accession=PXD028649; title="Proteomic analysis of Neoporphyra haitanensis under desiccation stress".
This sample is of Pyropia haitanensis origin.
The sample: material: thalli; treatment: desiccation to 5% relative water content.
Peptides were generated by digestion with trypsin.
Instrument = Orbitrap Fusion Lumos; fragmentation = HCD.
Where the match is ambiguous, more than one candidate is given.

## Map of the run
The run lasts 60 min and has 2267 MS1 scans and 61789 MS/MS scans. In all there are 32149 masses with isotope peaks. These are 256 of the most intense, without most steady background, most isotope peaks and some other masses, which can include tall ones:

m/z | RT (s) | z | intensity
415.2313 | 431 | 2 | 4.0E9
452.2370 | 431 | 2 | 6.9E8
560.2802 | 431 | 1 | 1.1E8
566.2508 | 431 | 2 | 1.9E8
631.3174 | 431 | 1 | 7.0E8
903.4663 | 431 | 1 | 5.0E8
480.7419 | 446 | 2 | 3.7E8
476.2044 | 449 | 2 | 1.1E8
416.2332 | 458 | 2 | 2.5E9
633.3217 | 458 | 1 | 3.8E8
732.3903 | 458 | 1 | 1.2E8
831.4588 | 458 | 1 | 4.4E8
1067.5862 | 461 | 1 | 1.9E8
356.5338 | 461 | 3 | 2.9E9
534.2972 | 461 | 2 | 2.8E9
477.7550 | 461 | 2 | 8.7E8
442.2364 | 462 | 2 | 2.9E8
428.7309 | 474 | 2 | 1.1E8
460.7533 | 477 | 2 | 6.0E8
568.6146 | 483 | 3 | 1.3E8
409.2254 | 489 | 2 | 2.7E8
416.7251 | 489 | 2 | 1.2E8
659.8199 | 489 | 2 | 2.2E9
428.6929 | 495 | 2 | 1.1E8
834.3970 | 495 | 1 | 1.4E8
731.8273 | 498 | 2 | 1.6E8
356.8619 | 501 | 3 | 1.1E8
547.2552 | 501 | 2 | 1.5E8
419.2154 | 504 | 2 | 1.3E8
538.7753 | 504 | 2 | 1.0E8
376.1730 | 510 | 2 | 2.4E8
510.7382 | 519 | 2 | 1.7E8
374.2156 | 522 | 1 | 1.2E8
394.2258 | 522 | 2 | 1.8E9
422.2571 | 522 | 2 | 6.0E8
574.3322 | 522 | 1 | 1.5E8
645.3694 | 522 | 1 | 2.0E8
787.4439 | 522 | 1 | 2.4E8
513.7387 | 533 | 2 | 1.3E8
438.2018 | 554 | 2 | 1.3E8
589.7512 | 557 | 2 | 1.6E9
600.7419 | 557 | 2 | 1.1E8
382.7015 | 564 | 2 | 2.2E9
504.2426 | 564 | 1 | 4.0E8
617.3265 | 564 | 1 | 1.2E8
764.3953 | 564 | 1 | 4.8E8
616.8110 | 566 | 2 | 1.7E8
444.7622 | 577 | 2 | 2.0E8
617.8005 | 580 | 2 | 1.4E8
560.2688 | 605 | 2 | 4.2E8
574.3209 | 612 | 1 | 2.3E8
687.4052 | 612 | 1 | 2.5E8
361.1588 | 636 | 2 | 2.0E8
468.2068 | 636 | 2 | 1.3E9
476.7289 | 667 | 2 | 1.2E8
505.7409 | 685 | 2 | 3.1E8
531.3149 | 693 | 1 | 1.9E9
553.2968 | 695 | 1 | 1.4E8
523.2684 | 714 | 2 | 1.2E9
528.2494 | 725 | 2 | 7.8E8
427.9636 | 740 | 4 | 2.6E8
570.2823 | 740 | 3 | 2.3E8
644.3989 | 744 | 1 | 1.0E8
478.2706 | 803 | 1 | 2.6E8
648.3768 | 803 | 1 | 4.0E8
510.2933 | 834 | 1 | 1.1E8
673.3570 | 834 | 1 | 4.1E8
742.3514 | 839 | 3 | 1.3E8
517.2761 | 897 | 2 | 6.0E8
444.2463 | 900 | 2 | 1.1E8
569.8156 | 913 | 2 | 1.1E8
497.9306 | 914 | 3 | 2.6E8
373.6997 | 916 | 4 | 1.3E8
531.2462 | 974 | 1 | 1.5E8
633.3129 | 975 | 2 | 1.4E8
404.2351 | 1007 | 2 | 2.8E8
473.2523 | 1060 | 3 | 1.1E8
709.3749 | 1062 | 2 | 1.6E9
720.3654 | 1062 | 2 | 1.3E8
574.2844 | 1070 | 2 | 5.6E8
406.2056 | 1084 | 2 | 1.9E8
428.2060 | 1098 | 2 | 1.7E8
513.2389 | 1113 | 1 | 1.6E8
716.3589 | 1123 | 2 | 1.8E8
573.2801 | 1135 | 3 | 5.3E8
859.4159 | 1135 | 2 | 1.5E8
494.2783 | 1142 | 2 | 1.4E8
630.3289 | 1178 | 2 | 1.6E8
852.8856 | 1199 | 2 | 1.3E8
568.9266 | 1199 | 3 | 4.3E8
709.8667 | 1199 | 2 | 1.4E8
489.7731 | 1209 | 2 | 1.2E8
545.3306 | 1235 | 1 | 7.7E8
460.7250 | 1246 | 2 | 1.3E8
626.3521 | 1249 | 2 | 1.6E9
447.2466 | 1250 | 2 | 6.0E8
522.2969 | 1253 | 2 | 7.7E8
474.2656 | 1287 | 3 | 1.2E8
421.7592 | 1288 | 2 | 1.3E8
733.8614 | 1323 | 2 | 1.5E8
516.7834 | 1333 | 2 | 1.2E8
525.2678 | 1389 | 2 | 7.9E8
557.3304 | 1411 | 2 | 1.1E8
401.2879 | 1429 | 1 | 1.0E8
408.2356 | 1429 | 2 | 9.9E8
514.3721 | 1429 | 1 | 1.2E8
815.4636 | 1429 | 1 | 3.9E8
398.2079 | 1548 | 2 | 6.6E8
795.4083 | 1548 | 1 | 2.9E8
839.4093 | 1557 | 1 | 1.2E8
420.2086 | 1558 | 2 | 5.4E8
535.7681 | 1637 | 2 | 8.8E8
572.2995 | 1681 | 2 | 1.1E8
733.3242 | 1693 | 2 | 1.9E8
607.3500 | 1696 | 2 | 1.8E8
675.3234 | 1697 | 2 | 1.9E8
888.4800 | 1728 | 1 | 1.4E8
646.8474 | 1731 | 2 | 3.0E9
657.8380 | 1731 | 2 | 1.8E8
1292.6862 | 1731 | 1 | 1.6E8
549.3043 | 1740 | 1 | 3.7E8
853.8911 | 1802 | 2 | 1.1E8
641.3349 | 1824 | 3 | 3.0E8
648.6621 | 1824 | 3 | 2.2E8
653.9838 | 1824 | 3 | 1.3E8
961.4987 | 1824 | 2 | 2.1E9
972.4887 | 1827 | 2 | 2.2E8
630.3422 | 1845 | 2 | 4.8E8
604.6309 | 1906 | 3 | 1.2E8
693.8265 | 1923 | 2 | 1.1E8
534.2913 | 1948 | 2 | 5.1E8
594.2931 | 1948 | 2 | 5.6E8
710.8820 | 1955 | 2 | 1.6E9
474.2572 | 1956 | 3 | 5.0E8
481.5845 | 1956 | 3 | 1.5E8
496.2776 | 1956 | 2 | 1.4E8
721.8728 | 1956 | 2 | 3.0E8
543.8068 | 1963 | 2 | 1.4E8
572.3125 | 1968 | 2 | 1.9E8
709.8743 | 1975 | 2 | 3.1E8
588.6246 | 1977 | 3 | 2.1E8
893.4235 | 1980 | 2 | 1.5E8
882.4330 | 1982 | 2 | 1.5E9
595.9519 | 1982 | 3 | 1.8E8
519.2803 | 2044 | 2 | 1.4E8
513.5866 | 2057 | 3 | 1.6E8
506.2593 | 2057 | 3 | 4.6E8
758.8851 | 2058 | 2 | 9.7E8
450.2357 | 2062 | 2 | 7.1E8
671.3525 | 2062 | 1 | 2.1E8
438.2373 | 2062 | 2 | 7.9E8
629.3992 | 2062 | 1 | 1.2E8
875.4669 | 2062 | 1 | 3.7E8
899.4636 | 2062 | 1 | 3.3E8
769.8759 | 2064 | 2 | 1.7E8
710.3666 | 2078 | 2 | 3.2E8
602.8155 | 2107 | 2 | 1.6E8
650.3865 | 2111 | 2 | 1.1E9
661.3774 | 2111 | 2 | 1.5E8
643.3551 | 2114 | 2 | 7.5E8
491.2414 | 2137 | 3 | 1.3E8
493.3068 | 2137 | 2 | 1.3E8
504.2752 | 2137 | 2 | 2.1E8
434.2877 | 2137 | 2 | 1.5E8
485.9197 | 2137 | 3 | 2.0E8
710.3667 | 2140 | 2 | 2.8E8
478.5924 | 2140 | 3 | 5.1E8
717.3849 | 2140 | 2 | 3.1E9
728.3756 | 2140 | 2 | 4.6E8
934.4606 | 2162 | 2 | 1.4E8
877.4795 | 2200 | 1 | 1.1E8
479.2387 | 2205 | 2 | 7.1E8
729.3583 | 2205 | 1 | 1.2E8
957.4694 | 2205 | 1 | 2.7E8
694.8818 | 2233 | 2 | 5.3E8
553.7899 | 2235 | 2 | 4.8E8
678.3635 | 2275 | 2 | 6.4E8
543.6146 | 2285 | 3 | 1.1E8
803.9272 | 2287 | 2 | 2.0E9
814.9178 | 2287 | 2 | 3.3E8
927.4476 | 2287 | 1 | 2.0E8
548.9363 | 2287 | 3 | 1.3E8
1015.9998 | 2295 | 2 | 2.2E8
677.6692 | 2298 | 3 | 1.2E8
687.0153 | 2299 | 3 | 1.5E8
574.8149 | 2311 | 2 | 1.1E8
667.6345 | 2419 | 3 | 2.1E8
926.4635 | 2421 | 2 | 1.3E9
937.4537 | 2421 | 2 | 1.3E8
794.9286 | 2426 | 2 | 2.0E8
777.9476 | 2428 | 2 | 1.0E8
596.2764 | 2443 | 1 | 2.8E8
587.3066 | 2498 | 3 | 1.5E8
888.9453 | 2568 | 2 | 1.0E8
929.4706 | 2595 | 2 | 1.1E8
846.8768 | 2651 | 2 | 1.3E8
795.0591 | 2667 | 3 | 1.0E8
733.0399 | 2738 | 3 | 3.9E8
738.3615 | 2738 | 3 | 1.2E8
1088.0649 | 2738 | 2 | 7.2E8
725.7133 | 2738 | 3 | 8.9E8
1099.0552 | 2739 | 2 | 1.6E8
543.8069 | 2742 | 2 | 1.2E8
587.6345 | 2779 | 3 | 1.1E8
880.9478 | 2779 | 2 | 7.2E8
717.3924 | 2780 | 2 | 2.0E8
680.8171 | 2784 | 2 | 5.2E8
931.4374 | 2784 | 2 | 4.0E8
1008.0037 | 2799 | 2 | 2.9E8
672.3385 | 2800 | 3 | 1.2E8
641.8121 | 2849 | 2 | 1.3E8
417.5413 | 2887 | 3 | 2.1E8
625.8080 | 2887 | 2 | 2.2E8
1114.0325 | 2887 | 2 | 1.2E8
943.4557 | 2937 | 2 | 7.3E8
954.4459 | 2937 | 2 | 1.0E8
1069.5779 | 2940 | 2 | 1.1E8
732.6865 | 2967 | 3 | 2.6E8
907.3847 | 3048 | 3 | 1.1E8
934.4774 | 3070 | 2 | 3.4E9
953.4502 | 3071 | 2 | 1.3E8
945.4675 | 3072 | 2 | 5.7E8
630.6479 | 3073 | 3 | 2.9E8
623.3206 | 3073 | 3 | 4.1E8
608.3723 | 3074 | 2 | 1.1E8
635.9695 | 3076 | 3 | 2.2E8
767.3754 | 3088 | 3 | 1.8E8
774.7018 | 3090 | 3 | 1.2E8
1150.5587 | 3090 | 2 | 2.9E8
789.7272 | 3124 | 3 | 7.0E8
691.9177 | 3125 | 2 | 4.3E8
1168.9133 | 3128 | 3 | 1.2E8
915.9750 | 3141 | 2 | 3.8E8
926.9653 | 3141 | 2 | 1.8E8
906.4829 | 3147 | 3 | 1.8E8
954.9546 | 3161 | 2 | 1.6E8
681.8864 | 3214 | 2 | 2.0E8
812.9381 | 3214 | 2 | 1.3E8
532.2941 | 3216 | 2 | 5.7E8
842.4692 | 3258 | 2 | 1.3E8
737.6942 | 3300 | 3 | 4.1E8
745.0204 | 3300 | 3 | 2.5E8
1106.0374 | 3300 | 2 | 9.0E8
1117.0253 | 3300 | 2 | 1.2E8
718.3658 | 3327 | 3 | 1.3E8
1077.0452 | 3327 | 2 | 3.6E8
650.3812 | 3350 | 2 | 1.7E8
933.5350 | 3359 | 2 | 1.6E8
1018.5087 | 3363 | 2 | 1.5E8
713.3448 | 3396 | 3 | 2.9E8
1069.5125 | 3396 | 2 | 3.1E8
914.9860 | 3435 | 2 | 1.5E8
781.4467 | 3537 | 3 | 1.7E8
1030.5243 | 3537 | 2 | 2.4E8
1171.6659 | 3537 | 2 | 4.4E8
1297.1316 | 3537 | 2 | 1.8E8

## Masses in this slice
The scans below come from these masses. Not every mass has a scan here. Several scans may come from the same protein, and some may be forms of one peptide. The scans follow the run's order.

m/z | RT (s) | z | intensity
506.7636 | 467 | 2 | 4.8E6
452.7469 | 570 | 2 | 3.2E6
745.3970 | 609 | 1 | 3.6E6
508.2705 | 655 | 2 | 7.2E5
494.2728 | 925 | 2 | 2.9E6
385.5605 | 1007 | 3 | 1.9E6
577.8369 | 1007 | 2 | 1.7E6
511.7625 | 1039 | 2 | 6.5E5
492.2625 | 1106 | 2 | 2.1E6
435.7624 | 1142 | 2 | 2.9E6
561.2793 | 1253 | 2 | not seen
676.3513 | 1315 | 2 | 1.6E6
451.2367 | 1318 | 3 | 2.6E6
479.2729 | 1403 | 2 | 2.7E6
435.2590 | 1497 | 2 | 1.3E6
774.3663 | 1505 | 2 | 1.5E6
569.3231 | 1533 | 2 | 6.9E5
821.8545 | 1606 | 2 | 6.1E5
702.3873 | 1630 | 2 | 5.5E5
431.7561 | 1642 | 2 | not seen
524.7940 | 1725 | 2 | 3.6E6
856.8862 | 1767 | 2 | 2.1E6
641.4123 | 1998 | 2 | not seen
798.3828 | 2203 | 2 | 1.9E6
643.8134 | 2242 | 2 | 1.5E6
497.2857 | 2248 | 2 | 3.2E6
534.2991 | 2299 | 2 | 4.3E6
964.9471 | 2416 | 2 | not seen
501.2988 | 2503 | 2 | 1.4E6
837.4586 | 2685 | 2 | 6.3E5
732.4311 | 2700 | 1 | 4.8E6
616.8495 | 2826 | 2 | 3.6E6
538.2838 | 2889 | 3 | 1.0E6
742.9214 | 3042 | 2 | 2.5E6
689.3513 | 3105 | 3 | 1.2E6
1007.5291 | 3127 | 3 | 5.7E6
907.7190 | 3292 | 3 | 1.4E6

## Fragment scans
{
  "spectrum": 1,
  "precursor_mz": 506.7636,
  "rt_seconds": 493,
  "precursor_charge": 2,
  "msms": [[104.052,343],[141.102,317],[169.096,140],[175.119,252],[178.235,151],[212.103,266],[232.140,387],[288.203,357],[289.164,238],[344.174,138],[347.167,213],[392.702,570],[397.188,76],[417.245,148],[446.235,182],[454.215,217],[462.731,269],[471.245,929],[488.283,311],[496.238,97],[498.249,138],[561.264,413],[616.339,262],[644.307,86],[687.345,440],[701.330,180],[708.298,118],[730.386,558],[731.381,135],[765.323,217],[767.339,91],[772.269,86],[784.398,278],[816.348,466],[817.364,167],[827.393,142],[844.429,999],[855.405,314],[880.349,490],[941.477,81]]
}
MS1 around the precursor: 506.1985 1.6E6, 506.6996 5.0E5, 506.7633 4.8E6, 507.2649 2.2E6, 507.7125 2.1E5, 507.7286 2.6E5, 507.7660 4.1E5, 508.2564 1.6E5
Rank 1: APNNQAEIR
Match confidence: high
Competing matches: -
Ions assigned:
844.429,y7
471.245,y8^2+
730.386,y6
288.203,y2
141.102,a2
488.283,y4
462.731,y8-NH3^2+
212.103,internal PN
616.339,y5
175.119,y1
417.245,y3
827.393,y7-NH3
169.096,b2
498.249,prec-NH3^2+
708.298,b7-NH3
941.477,y8
397.188,b4

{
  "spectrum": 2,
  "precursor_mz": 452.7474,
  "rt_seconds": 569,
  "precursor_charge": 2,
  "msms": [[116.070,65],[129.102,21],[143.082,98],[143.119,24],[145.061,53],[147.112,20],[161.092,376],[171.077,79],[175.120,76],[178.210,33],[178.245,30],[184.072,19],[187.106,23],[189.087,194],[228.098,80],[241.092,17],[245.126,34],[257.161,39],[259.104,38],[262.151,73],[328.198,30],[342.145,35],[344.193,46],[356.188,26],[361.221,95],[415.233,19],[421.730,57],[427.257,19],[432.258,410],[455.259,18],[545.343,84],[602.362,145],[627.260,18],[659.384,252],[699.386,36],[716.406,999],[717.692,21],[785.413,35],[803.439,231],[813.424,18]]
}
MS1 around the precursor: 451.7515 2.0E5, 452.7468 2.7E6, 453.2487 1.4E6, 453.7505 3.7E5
Rank 1: TSGGGIAVSR
Match confidence: high
Competing matches: -
Ions assigned:
716.406,y8
432.258,y4
161.092,a2
659.384,y7
803.439,y9
189.087,b2
602.362,y6
361.221,y3
545.343,y5
228.098,b3-H2O
171.077,b2-H2O
175.120,y1
262.151,y2
145.061,internal SG
344.193,y3-NH3
259.104,internal SGGG
699.386,y8-NH3
342.145,b5-H2O
245.126,y2-NH3
187.106,internal VS
415.233,y4-NH3

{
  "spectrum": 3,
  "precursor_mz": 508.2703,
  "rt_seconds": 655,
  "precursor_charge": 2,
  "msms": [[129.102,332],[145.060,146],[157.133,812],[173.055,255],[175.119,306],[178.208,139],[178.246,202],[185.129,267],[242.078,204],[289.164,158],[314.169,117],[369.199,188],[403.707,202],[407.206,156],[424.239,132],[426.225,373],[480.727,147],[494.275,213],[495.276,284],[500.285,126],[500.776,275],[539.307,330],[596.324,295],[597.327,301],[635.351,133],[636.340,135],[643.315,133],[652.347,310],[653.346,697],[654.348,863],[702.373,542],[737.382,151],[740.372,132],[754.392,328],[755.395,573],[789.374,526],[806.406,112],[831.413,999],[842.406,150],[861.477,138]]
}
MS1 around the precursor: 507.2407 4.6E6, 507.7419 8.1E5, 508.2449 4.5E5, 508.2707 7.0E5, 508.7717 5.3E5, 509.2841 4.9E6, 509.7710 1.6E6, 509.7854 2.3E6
Rank 1: AIEYIHNR
Match confidence: high
Competing matches: -
Ions assigned:
831.413,y6
157.133,a2
702.373,y5
426.225,y3
539.307,y4
175.119,y1
185.129,b2
289.164,y2
407.206,y6-H2O^2+
314.169,b3

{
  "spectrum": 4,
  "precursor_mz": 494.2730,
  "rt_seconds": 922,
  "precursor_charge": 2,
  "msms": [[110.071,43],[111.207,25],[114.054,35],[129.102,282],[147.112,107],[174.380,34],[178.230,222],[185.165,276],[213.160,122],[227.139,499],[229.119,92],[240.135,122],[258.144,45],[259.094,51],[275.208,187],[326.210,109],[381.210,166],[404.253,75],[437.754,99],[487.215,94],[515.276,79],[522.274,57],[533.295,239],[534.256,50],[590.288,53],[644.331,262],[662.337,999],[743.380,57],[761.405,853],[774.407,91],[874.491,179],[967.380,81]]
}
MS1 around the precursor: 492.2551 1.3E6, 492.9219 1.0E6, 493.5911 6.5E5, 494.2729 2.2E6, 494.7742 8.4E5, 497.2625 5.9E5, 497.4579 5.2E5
Rank 1: [Acetyl]-ALVEEEKK
Match confidence: high
Competing matches: -
Ions assigned:
662.337,y5
761.405,y6
227.139,b2
129.102,y1-H2O
185.165,internal LV-CO
644.331,y5-H2O
533.295,y4
275.208,y2
874.491,y7
381.210,y6^2+
213.160,internal LV
326.210,b3
147.112,y1
437.754,y7^2+
229.119,internal VE
515.276,y4-H2O
404.253,y3
743.380,y6-H2O
259.094,internal EE
258.144,y4-H2O^2+
114.054,b1

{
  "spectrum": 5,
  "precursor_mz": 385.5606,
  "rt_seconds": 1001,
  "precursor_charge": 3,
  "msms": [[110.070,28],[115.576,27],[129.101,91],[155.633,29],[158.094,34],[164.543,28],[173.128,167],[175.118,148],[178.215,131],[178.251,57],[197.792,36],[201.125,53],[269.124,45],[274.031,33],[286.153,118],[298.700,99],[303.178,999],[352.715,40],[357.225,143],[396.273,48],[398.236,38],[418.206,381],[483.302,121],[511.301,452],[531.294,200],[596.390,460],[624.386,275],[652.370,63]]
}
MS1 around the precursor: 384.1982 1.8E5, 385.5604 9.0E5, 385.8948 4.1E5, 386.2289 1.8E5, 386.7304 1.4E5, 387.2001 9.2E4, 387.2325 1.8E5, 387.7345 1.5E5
Rank 1: SLRPGIIDQR
Match confidence: high
Competing matches: -
Ions assigned:
303.178,y2
596.390,a6
511.301,b5
418.206,y3
624.386,b6
531.294,y4
173.128,a2
175.118,y1
357.225,b3
483.302,a5
286.153,y2-NH3
201.125,b2
158.094,y1-NH3

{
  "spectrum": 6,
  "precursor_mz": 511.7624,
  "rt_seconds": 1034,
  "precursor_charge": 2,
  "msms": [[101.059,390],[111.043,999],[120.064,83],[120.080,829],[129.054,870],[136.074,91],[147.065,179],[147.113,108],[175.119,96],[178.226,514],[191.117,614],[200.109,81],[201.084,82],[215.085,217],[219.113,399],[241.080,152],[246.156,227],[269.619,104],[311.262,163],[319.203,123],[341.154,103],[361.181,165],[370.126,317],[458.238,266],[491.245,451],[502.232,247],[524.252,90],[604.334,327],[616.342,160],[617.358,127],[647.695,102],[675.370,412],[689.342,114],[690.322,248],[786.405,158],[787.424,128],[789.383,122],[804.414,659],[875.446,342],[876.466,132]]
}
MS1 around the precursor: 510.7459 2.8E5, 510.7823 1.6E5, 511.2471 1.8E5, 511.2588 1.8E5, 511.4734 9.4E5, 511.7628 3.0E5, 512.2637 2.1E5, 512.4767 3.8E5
Rank 1: FAEALGDTAK
Match confidence: high
Competing matches: -
Ions assigned:
120.080,Imm-F
804.414,y8
191.117,a2
491.245,y5
675.370,y7
219.113,b2
875.446,y9
604.334,y6
786.405,y8-H2O
319.203,y3
147.113,y1

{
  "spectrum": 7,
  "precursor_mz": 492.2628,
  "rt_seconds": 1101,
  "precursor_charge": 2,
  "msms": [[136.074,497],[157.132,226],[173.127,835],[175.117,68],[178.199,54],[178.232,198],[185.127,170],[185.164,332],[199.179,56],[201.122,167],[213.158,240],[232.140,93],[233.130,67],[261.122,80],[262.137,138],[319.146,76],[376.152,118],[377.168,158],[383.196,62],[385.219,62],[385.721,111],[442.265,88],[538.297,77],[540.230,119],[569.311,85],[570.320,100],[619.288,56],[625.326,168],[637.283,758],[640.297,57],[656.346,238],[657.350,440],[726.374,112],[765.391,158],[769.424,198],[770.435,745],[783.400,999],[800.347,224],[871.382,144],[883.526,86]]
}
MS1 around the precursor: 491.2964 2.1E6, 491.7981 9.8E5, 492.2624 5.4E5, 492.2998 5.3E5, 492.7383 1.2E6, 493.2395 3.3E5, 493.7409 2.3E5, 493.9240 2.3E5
Rank 1: SLGTSSIYR
Match confidence: fairly high
Competing matches: -
Ions assigned:
783.400,y7
173.127,a2
136.074,Imm-Y
625.326,y5
201.122,b2
765.391,y7-H2O
726.374,y6
538.297,y4
175.117,y1
383.196,y7-H2O^2+

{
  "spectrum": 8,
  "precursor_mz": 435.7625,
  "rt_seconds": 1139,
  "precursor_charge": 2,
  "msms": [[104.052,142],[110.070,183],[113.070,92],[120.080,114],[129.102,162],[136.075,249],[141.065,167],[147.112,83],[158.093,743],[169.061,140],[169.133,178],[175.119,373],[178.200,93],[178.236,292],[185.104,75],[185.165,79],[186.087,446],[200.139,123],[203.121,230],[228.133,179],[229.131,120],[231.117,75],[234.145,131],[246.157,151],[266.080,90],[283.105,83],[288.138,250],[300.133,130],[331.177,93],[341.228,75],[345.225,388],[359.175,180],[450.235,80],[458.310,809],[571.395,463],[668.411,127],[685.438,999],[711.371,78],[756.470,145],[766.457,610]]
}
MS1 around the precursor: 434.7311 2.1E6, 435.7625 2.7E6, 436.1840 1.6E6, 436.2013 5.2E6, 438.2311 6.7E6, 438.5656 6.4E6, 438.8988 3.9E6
Rank 1: NANILVAR
Match confidence: high
Competing matches: -
Ions assigned:
685.438,y6
458.310,y4
158.093,a2
571.395,y5
186.087,b2
345.225,y3
175.119,y1
228.133,internal NI
246.157,y2
756.470,y7
169.061,b2-NH3
300.133,b3
668.411,y6-NH3
200.139,internal NI-CO
229.131,y2-NH3
283.105,b3-NH3

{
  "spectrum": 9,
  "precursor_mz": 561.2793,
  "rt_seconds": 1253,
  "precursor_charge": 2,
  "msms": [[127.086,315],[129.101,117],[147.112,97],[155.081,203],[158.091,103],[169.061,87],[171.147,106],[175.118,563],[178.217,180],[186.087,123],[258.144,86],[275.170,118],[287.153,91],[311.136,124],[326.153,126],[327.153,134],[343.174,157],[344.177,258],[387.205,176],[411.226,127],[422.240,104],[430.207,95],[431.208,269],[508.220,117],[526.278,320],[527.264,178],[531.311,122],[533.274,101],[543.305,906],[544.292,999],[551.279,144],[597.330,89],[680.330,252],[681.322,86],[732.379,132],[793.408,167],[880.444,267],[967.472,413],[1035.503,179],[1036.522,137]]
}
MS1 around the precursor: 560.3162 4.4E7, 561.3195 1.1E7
Rank 1: GPSSLEEFQK
Match confidence: high
Competing matches: -
Ions assigned:
967.472,y8
127.086,a2
880.444,y7
680.330,y5
155.081,b2
793.408,y6
551.279,y4
311.136,b4-H2O
275.170,y2
129.101,y1-H2O
422.240,y3
533.274,y4-H2O
147.112,y1
258.144,y2-NH3

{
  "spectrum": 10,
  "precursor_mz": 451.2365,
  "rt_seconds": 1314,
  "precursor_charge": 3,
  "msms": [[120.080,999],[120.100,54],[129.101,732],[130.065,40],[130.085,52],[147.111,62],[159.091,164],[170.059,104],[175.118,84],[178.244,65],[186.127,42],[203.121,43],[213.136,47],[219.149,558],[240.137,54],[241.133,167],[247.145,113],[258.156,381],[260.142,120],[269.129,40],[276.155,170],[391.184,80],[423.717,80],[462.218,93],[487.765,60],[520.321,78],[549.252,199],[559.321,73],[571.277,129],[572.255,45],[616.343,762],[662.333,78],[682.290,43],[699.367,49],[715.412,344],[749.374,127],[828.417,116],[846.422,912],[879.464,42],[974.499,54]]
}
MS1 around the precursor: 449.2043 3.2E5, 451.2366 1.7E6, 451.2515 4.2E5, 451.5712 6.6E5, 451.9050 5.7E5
Rank 1: FVMKPSLSADEK
Match confidence: high
Competing matches: -
Ions assigned:
120.080,Imm-F
846.422,y8
129.101,y1-H2O
219.149,a2
549.252,y5
276.155,y2
571.277,internal PSLSAD
749.374,y7
260.142,internal MK
828.417,y8-H2O
247.145,b2
462.218,y4
423.717,y8^2+
391.184,y3
662.333,y6
147.111,y1
487.765,y9^2+
974.499,y9
130.085,y1-NH3

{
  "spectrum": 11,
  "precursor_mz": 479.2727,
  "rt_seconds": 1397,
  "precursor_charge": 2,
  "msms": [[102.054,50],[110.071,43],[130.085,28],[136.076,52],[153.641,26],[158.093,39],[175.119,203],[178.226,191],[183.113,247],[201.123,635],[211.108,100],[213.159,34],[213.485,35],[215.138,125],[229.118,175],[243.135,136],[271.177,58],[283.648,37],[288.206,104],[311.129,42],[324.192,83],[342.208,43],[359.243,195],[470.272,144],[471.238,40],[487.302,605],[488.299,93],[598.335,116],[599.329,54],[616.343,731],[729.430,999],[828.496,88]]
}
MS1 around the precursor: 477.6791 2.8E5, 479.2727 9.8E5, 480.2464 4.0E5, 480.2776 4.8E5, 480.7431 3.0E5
Rank 1: EVLEQALR
Match confidence: high
Competing matches: -
Ions assigned:
729.430,y6
616.343,y5
201.123,a2
487.302,y4
175.119,y1
359.243,y3
229.118,b2
470.272,prec-H2O^2+
243.135,internal LE
215.138,internal LE-CO
598.335,y5-H2O
288.206,y2
211.108,b2-H2O
828.496,y7
324.192,b3-H2O
271.177,y2-NH3
102.054,a1
342.208,b3
471.238,b4
158.093,y1-NH3
213.159,internal VL

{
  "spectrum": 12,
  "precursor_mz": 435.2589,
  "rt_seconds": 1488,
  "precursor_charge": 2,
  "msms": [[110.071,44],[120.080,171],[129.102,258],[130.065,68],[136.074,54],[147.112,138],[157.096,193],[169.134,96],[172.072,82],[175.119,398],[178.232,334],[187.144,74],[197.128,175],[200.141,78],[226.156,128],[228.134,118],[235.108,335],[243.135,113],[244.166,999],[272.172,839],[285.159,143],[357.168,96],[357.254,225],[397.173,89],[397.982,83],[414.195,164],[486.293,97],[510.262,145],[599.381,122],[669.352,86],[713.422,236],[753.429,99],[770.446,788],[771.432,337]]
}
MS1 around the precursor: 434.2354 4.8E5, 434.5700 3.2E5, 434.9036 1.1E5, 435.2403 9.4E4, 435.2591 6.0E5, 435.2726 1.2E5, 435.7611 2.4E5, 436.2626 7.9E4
Rank 1: VGNLELPK
Match confidence: high
Competing matches: -
Ions assigned:
244.166,y2
770.446,y7
129.102,a2
713.422,y6
357.254,y3
157.096,b2
285.159,internal GNL
147.112,y1
226.156,y2-H2O
599.381,y5
228.134,internal NL
243.135,internal LE
753.429,y7-NH3
486.293,y4
172.072,internal GN
200.141,internal NL-CO

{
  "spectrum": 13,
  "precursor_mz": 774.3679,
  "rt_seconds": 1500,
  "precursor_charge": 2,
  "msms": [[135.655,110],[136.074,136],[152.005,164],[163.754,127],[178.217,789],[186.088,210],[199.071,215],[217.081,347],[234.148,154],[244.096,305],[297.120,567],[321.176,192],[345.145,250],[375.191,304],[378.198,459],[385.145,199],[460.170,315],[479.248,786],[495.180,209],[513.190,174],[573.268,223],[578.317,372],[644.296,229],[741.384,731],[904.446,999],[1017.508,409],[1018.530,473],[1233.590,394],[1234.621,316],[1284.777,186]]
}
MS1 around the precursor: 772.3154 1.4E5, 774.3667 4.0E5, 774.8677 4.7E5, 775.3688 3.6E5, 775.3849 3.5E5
Rank 1: EGQSEIYYVTGSSK
Match confidence: high
Competing matches: -
Ions assigned:
904.446,y8
479.248,y5
741.384,y7
297.120,b3-H2O
378.198,y4
1017.508,y9
1233.590,y11
578.317,y6
217.081,internal SE
644.296,b6
199.071,internal SE-H2O
186.088,internal GQ
321.176,y3
513.190,b5-H2O
234.148,y2
136.074,Imm-Y

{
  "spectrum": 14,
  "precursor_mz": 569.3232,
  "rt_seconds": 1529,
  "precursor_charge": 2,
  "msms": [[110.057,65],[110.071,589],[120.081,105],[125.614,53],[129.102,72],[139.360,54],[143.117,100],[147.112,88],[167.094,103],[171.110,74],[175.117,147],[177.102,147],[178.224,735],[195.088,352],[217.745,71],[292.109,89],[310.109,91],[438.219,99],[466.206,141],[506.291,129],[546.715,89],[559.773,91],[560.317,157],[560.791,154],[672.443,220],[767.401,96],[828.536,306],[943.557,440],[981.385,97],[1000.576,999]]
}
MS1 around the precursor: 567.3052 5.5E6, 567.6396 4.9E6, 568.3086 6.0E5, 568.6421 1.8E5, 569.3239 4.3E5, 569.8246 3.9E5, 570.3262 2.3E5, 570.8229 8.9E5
Rank 1: HGN[Deamidated]GVVLTLAR
Match confidence: high
Competing matches: -
Ions assigned:
1000.576,y10
110.071,Imm-H
943.557,y9
195.088,b2
828.536,y8
672.443,y6
560.317,prec-H2O^2+
175.117,y1
466.206,b5
167.094,a2
310.109,b3
292.109,b3-H2O

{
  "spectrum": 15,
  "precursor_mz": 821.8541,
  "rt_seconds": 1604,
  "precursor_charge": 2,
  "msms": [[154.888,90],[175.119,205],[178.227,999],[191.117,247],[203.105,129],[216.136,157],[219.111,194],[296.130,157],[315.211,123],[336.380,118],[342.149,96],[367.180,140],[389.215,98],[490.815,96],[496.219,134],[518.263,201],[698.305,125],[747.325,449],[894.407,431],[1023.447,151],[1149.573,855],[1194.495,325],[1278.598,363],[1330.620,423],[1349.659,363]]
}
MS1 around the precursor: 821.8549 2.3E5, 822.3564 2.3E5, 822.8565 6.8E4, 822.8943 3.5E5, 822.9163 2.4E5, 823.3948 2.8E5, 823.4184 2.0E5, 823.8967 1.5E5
Rank 1: AFTEGNEFGGDEVDR
Match confidence: high
Competing matches: -
Ions assigned:
747.325,y7
894.407,y8
1194.495,y11
191.117,a2
175.119,y1
518.263,y4
219.111,b2
1023.447,y9
389.215,y3

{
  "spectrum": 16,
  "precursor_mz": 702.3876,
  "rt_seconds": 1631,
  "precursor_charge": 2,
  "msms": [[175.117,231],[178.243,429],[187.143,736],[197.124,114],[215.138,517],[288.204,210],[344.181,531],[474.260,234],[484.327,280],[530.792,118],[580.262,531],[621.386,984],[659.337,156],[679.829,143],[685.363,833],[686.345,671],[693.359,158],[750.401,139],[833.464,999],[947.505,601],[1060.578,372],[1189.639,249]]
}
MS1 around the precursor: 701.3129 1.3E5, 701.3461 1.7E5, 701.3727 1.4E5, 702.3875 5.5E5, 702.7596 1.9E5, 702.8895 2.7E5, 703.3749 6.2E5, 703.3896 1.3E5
Rank 1: TLEINPDHPIVR
Match confidence: high
Competing matches: -
Ions assigned:
833.464,y7
621.386,y5
187.143,a2
947.505,y8
344.181,b3
215.138,b2
1060.578,y9
484.327,y4
1189.639,y10
474.260,y8^2+
175.117,y1
530.792,y9^2+

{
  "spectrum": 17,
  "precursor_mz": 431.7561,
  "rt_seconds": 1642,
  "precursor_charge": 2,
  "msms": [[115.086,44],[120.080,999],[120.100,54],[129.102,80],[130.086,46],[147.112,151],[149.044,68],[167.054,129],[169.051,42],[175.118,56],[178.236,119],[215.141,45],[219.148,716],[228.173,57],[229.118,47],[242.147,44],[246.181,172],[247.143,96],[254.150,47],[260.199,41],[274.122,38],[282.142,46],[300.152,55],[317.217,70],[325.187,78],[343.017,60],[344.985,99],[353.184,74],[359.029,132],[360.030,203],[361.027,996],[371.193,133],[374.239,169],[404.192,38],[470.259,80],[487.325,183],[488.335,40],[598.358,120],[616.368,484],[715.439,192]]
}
Rank 1: FVELGAVK
Match confidence: high
Competing matches: -
Ions assigned:
120.080,Imm-F
219.148,a2
616.368,y6
715.439,y7
487.325,y5
246.181,y2
374.239,y4
147.112,y1
371.193,internal ELGA
598.358,y6-H2O
247.143,b2
129.102,y1-H2O
317.217,y3
300.152,internal ELG
229.118,internal VE
130.086,y1-NH3
282.142,internal ELG-H2O
242.147,internal LGA

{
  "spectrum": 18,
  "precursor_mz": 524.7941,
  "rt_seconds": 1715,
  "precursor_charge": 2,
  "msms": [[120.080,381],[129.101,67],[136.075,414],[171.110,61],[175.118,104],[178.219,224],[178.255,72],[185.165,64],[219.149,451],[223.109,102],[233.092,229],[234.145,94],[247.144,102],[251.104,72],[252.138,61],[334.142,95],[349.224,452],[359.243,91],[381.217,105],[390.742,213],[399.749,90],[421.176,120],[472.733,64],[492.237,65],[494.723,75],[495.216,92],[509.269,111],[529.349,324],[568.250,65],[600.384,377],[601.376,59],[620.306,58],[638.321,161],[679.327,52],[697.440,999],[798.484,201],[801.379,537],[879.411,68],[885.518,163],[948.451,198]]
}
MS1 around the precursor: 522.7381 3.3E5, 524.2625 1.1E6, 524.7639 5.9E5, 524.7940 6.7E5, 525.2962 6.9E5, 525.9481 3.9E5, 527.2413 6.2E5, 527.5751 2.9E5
Rank 1: YSTPAGIALR
Match confidence: high
Competing matches: -
Ions assigned:
697.440,y7
349.224,y7^2+
136.075,Imm-Y
600.384,y6
529.349,y5
233.092,b2-H2O
390.742,y8-H2O^2+
798.484,y8
885.518,y9
175.118,y1
223.109,a2
334.142,b3-H2O
359.243,y3
399.749,y8^2+
251.104,b2

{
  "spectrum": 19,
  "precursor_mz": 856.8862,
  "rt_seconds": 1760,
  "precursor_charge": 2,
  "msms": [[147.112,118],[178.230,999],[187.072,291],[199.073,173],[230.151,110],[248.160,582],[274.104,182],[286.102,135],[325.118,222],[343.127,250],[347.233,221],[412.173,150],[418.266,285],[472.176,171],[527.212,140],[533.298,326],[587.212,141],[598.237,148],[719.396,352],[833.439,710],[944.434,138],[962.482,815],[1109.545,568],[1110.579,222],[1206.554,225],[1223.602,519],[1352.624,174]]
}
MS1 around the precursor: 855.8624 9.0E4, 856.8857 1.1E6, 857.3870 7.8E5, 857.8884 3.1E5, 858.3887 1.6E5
Rank 1: ADSSENFENSVDAVTK
Match confidence: high
Competing matches: -
Ions assigned:
962.482,y9
833.439,y8
248.160,y2
1109.545,y10
1223.602,y11
719.396,y7
533.298,y5
187.072,b2
418.266,y4
343.127,b4-H2O
1206.554,y11-NH3
347.233,y3
274.104,b3
1352.624,y12
472.176,b5-H2O
147.112,y1
230.151,y2-H2O

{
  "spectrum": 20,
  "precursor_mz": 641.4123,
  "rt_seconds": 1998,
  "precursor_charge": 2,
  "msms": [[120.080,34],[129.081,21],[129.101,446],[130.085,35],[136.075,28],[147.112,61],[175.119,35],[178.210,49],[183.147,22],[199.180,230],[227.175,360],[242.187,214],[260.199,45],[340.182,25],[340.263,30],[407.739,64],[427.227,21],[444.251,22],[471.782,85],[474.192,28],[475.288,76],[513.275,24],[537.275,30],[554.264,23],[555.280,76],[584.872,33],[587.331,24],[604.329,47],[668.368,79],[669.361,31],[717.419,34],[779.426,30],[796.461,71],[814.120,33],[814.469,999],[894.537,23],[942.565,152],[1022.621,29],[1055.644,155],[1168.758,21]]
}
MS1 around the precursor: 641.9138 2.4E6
Rank 1: LILKPIESQLK
Match confidence: low
Competing matches: LLLKPIESQLK (low)
The sequence fits with Ile and with Leu.
Ions assigned under the best match:
814.469,y7
129.101,y1-H2O
227.175,b2
199.180,a2
242.187,y2-H2O
1055.644,y9
942.565,y8
471.782,y8^2+
475.288,y4
555.280,internal PIESQ
796.461,y7-H2O
407.739,y7^2+
147.112,y1
604.329,y5
260.199,y2
130.085,y1-NH3
717.419,y6
584.872,y10^2+
340.263,b3
1022.621,b9

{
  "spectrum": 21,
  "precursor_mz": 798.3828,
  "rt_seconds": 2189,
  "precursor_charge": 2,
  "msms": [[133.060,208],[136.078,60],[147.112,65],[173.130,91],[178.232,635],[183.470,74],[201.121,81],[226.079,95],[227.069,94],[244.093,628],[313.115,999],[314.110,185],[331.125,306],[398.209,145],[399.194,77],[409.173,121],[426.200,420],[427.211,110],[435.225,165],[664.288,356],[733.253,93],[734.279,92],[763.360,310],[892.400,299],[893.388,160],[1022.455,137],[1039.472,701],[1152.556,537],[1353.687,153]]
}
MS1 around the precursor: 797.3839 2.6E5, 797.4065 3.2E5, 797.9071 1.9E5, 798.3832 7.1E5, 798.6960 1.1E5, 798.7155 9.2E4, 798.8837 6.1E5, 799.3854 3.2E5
Rank 1: DQSIIFEVNDNSSK
Match confidence: high
Competing matches: -
Ions assigned:
313.115,b3-H2O
1039.472,y9
244.093,b2
1152.556,y10
426.200,b4-H2O
664.288,y6
763.360,y7
331.125,b3
892.400,y8
435.225,y4
1022.455,y9-NH3
226.079,b2-H2O
227.069,b2-NH3
147.112,y1

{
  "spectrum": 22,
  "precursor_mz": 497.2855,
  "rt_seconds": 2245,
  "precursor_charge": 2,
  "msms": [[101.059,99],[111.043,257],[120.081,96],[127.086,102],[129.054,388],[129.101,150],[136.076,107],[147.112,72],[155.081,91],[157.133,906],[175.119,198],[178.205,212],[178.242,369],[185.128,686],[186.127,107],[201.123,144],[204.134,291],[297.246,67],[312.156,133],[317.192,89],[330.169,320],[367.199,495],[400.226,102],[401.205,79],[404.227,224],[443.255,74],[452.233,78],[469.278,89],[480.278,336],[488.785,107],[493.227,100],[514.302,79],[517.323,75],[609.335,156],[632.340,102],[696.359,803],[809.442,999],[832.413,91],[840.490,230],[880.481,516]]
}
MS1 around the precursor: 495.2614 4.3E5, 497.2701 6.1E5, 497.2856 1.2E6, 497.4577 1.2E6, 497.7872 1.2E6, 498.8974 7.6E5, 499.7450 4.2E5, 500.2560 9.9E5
Rank 1: LALSELYGK
Match confidence: high
Competing matches: -
Ions assigned:
809.442,y7
157.133,a2
696.359,y6
185.128,b2
880.481,y8
367.199,y3
480.278,y4
330.169,internal LSE
204.134,y2
609.335,y5
129.101,y1-H2O
201.123,internal LS
312.156,internal LSE-H2O
136.076,Imm-Y
493.227,internal SELY
401.205,internal ALSE
443.255,internal LSEL
147.112,y1

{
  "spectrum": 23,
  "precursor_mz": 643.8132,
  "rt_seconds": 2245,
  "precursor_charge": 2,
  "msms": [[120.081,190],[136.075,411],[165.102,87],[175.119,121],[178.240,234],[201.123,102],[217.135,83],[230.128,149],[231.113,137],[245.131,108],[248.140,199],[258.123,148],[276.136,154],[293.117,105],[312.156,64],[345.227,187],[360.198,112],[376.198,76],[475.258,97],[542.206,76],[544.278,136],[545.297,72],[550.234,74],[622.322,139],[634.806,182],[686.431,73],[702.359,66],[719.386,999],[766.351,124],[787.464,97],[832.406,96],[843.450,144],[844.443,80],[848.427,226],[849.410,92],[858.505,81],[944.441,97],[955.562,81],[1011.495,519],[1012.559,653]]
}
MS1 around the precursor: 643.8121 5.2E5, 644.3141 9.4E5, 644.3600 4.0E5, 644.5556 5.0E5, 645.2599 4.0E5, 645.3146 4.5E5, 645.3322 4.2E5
Rank 1: QFYEPFVNSR
Match confidence: high
Competing matches: -
Ions assigned:
719.386,y6
1011.495,y8
136.075,Imm-Y
848.427,y7
248.140,a2
120.081,Imm-F
634.806,prec-H2O^2+
276.136,b2
258.123,b2-H2O
622.322,y5
175.119,y1
360.198,y6^2+
245.131,internal PF
293.117,internal YE
475.258,y4
217.135,internal PF-CO
376.198,y3
550.234,b4-H2O
702.359,y6-NH3

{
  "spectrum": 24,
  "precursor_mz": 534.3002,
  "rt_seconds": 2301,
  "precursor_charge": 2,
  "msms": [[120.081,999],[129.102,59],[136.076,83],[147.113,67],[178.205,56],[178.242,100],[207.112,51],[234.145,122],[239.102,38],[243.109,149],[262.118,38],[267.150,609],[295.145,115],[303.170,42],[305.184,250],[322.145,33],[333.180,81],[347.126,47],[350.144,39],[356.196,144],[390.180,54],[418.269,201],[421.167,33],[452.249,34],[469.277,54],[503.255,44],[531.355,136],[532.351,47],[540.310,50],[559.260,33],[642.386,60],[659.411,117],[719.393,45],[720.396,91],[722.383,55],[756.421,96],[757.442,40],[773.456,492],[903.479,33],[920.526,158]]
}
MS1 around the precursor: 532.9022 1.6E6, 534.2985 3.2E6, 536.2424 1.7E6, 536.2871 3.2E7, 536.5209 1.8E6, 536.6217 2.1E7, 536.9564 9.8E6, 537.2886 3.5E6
Rank 1: FFNQILASK
Match confidence: high
Competing matches: -
Ions assigned:
120.081,Imm-F
267.150,a2
773.456,y7
305.184,y3
418.269,y4
920.526,y8
243.109,internal NQ
356.196,internal NQI
531.355,y5
234.145,y2
659.411,y6
295.145,b2
147.113,y1
642.386,y6-NH3
129.102,y1-H2O
469.277,internal NQIL
390.180,internal FNQ
262.118,internal FN
452.249,y8-NH3^2+
903.479,b8-H2O

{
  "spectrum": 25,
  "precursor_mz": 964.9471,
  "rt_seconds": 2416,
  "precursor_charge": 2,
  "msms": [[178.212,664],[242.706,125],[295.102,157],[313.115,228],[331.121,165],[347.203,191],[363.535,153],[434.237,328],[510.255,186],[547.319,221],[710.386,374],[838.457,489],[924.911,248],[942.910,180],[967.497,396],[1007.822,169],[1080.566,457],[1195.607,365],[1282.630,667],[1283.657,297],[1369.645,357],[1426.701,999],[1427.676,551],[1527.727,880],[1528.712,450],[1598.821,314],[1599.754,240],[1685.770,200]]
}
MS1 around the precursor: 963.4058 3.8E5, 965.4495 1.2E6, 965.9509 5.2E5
Rank 1: ENSATGSSDLEQYLSTAR
Match confidence: high
Competing matches: -
Ions assigned:
1426.701,y13
1527.727,y14
1282.630,y11
838.457,y7
1080.566,y9
967.497,y8
710.386,y6
1195.607,y10
1369.645,y12
434.237,y4
313.115,b3-H2O
547.319,y5
1685.770,y16
347.203,y3
331.121,b3

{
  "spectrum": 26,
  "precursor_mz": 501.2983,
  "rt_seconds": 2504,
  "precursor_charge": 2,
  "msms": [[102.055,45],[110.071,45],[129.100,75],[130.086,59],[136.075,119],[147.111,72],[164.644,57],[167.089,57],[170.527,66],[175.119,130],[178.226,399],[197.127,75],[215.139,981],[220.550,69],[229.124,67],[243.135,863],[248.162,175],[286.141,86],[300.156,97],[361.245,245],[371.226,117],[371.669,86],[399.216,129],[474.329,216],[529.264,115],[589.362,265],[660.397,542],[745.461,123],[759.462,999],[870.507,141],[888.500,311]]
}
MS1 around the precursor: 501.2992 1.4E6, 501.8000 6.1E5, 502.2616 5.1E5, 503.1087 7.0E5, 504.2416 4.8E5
Rank 1: LEVADILTK
Match confidence: high
Competing matches: -
Ions assigned:
759.462,y7
215.139,a2
243.135,b2
660.397,y6
888.500,y8
589.362,y5
361.245,y3
474.329,y4
248.162,y2
870.507,y8-H2O
371.226,y7-H2O^2+
300.156,internal EVA
286.141,internal VAD
147.111,y1
130.086,y1-NH3
102.055,Imm-E

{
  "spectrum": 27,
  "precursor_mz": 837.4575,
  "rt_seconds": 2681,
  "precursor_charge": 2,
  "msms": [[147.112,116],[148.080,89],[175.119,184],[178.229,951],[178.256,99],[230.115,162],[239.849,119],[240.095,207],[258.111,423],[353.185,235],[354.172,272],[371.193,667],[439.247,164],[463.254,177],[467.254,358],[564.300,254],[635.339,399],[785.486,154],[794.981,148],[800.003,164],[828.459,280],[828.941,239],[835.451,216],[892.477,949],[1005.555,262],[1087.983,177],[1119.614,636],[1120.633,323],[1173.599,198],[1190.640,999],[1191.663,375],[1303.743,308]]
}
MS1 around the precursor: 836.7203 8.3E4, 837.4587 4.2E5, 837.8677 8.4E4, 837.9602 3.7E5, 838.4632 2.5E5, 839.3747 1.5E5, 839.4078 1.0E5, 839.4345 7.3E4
Rank 1: QELIANLGSIATSGTAK
Match confidence: high
Competing matches: -
Ions assigned:
1190.640,y13
892.477,y10
371.193,b3
1119.614,y12
258.111,b2
635.339,y7
467.254,b4-NH3
1303.743,y14
828.459,prec-H2O^2+
354.172,b3-NH3
1005.555,y11
564.300,y6
828.941,prec-NH3^2+
353.185,b3-H2O
835.451,y9
240.095,b2-H2O
1173.599,y13-NH3
463.254,y5
230.115,a2
147.112,y1

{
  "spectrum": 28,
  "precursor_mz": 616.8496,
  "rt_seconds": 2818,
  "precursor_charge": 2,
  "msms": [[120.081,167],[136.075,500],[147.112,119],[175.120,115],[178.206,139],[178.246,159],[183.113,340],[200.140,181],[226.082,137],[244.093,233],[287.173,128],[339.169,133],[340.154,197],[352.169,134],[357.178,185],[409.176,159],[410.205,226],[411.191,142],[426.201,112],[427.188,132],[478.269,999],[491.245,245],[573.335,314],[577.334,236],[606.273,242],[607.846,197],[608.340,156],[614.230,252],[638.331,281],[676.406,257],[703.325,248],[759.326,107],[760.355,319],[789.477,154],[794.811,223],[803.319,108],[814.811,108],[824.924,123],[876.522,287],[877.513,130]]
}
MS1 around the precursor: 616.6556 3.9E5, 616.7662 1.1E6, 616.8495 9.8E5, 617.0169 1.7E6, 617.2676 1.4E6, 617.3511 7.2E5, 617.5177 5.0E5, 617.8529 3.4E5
Rank 1: QDISIVVPSFK
Match confidence: high
Competing matches: -
Ions assigned:
478.269,y4
876.522,y8
676.406,y6
577.334,y5
244.093,b2
340.154,b3-NH3
607.846,prec-H2O^2+
357.178,b3
120.081,Imm-F
608.340,prec-NH3^2+
789.477,y7
226.082,b2-H2O
339.169,b3-H2O
427.188,b4-NH3
147.112,y1
426.201,b4-H2O

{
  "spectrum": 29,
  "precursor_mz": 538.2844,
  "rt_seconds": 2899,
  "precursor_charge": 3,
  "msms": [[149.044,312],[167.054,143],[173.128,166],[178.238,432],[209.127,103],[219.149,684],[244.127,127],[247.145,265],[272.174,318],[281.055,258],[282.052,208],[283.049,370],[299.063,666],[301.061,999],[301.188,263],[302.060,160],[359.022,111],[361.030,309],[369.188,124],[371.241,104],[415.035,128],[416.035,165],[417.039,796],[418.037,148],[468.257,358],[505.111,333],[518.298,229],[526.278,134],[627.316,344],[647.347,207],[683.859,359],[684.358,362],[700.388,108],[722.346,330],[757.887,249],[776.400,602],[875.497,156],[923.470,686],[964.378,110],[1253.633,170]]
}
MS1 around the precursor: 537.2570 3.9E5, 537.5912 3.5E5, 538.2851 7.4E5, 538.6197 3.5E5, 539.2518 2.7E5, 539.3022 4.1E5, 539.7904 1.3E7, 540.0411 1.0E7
Rank 1: VFISDKFEEFVPR
Match confidence: high
Competing matches: -
Ions assigned:
923.470,y7
219.149,a2
776.400,y6
684.358,y11^2+ isotope
683.859,y11^2+
627.316,y10^2+
272.174,y2
247.145,b2
518.298,y4
647.347,y5
1253.633,y10
526.278,y8^2+
371.241,y3

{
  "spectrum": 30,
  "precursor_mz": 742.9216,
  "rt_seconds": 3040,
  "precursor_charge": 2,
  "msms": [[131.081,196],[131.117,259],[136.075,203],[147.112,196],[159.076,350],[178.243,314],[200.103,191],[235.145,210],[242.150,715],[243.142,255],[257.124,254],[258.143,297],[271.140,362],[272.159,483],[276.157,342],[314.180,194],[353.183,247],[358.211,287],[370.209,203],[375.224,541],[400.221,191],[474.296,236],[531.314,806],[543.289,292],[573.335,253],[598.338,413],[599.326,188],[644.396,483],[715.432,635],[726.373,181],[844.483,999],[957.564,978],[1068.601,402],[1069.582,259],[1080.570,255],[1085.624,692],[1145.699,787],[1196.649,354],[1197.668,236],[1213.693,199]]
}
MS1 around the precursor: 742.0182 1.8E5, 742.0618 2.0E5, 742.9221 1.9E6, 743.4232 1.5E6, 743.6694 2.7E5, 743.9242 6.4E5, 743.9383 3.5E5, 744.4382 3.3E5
Rank 1: SALQQLEALGVVEK
Match confidence: high
Competing matches: -
Ions assigned:
844.483,y8
957.564,y9
531.314,y5
242.150,internal LQ
1085.624,y10
715.432,y7
375.224,y3
272.159,b3
644.396,y6
598.338,y11-H2O^2+
1068.601,y10-NH3
1196.649,y11-NH3
159.076,b2
276.157,y2
258.143,y2-H2O
257.124,internal QQ
474.296,y4
370.209,internal LQQ
1213.693,y11
147.112,y1
131.081,a2
400.221,b4

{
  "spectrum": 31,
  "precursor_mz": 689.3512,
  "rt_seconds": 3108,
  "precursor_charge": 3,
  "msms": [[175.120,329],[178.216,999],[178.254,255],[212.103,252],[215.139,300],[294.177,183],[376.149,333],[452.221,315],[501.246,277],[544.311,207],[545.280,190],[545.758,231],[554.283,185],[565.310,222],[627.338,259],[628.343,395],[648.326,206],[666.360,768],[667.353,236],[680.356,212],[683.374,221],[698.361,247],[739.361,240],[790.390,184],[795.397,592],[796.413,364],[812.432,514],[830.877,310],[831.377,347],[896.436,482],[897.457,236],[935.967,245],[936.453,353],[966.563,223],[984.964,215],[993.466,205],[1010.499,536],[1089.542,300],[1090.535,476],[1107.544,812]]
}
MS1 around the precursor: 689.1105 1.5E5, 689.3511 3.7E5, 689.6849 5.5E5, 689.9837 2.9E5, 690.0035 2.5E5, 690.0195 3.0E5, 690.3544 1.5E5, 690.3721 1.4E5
Rank 1: FPTLPAANFPNTETLYNR
Match confidence: high
Competing matches: -
Ions assigned:
1107.544,y9
666.360,y5
795.397,y6
1010.499,y8
812.432,b8
896.436,y7
1090.535,y9-NH3
175.120,y1
452.221,y3
215.139,internal TL
1089.542,y9-H2O
501.246,internal PAANF
627.338,b6
212.103,internal PN
545.758,y9-NH3^2+
565.310,y4
993.466,y8-NH3
545.280,y9-H2O^2+
554.283,y9^2+

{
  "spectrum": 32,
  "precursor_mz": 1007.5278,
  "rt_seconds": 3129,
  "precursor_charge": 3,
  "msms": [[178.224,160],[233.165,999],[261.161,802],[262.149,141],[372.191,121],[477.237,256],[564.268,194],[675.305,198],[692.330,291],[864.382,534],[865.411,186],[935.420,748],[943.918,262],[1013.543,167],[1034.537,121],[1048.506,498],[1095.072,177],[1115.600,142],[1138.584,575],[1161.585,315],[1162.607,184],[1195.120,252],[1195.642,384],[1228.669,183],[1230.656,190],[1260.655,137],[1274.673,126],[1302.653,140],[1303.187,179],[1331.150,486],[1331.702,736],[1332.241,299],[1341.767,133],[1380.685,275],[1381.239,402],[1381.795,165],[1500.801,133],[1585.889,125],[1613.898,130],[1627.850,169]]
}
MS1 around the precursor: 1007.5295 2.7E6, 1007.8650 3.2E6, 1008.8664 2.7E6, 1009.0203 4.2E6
Rank 1: IFVGGSAISYLERPQAAVIIAGDQSSQDK
Match confidence: high
Competing matches: -
Ions assigned:
233.165,a2
261.161,b2
935.420,y9
1331.702,y13
1138.584,y21^2+
864.382,y8
1048.506,y10
1161.585,y11
692.330,y6
477.237,y4
1195.120,y22^2+
675.305,y6-NH3
564.268,y5
1230.656,y23^2+
1095.072,y20^2+
1627.850,y16
1013.543,y19^2+
1302.653,y25^2+
1260.655,y12
372.191,y3-H2O

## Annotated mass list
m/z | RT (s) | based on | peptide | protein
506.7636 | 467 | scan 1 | APNNQAEIR | apcE
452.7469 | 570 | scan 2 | TSGGGIAVSR | Uncharacterized protein (A0ACC3BVQ4)
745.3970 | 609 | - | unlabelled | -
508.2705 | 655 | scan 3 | AIEYIHNR | apcE
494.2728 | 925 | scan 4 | [Acetyl]-ALVEEEKK | Uncharacterized protein (A0ACC3BUE2)
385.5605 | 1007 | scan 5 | SLRPGIIDQR | apcE
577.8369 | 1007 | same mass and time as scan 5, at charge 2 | SLRPGIIDQR | apcE
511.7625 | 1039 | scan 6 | FAEALGDTAK | Uncharacterized protein (A0ACC3C1M2)
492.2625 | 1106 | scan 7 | SLGTSSIYR | apcE
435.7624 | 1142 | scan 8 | NANILVAR | apcE
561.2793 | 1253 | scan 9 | GPSSLEEFQK | apcE
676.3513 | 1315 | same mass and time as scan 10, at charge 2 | FVMKPSLSADEK | apcE
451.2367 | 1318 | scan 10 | FVMKPSLSADEK | apcE
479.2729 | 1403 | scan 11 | EVLEQALR | apcE
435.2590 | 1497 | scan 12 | VGNLELPK | Uncharacterized protein (A0ACC3BUE2)
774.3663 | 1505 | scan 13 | EGQSEIYYVTGSSK | Uncharacterized protein (A0ACC3C1M2)
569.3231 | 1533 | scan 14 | HGN[Deamidated]GVVLTLAR | Uncharacterized protein (A0ACC3BVQ4)
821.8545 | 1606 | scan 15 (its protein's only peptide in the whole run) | AFTEGNEFGGDEVDR | Uncharacterized protein (A0ACC3BMM1) (rests on one peptide)
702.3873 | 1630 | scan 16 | TLEINPDHPIVR | Uncharacterized protein (A0ACC3C1M2)
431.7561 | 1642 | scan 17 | FVELGAVK | apcE
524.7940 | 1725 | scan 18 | YSTPAGIALR | apcE
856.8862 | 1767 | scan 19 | ADSSENFENSVDAVTK | apcE
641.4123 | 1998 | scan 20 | LILKPIESQLK (I or L uncertain) | apcE
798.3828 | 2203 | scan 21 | DQSIIFEVNDNSSK | apcE
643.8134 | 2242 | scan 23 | QFYEPFVNSR | apcE
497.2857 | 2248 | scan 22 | LALSELYGK | apcE
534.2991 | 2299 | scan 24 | FFNQILASK | apcE
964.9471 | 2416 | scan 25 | ENSATGSSDLEQYLSTAR | Uncharacterized protein (A0ACC3C1M2)
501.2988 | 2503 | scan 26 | LEVADILTK | apcE
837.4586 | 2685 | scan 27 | QELIANLGSIATSGTAK | Uncharacterized protein (A0ACC3C1M2)
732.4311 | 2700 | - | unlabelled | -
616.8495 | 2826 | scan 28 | QDISIVVPSFK | apcE
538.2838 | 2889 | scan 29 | VFISDKFEEFVPR | Uncharacterized protein (A0ACC3C1M2)
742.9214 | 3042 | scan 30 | SALQQLEALGVVEK | Uncharacterized protein (A0ACC3BUE2)
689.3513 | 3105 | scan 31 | FPTLPAANFPNTETLYNR | apcE
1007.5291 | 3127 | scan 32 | IFVGGSAISYLERPQAAVIIAGDQSSQDK | apcE
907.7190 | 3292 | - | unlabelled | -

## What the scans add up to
- Scans 1, 3, 5, 7, 8, 9, 10, 11, 17, 18, 19, 20, 21, 22, 23, 24, 26, 28, 31 and 32: 20 peptides of Phycobiliprotein ApcE (apcE, M9PS01, Pyropia haitanensis). These scans cover residues 54-70, 75-103, 264-275, 319-327, 329-338, 351-360, 519-534, 551-561, 593-600, 651-670, 682-689, 710-731, 772-780, 803-820, 849-866 and 870-880 of its 886 residues.
- Scans 2 and 14: 2 peptides of Uncharacterized protein (I4F81_004380, A0ACC3BVQ4, Pyropia yezoensis). These scans cover residues 383-393 and 506-515 of its 715 residues.
- Scans 4, 12 and 30: 3 peptides of Uncharacterized protein (I4F81_004242, A0ACC3BUE2, Pyropia yezoensis). These scans cover residues 2-9, 34-41 and 111-124 of its 151 residues.
- Scans 6, 13, 16, 25, 27 and 29: 6 peptides of Uncharacterized protein (I4F81_006312, A0ACC3C1M2, Pyropia yezoensis). These scans cover residues 163-189, 408-420, 528-541 and 678-707 of its 2176 residues.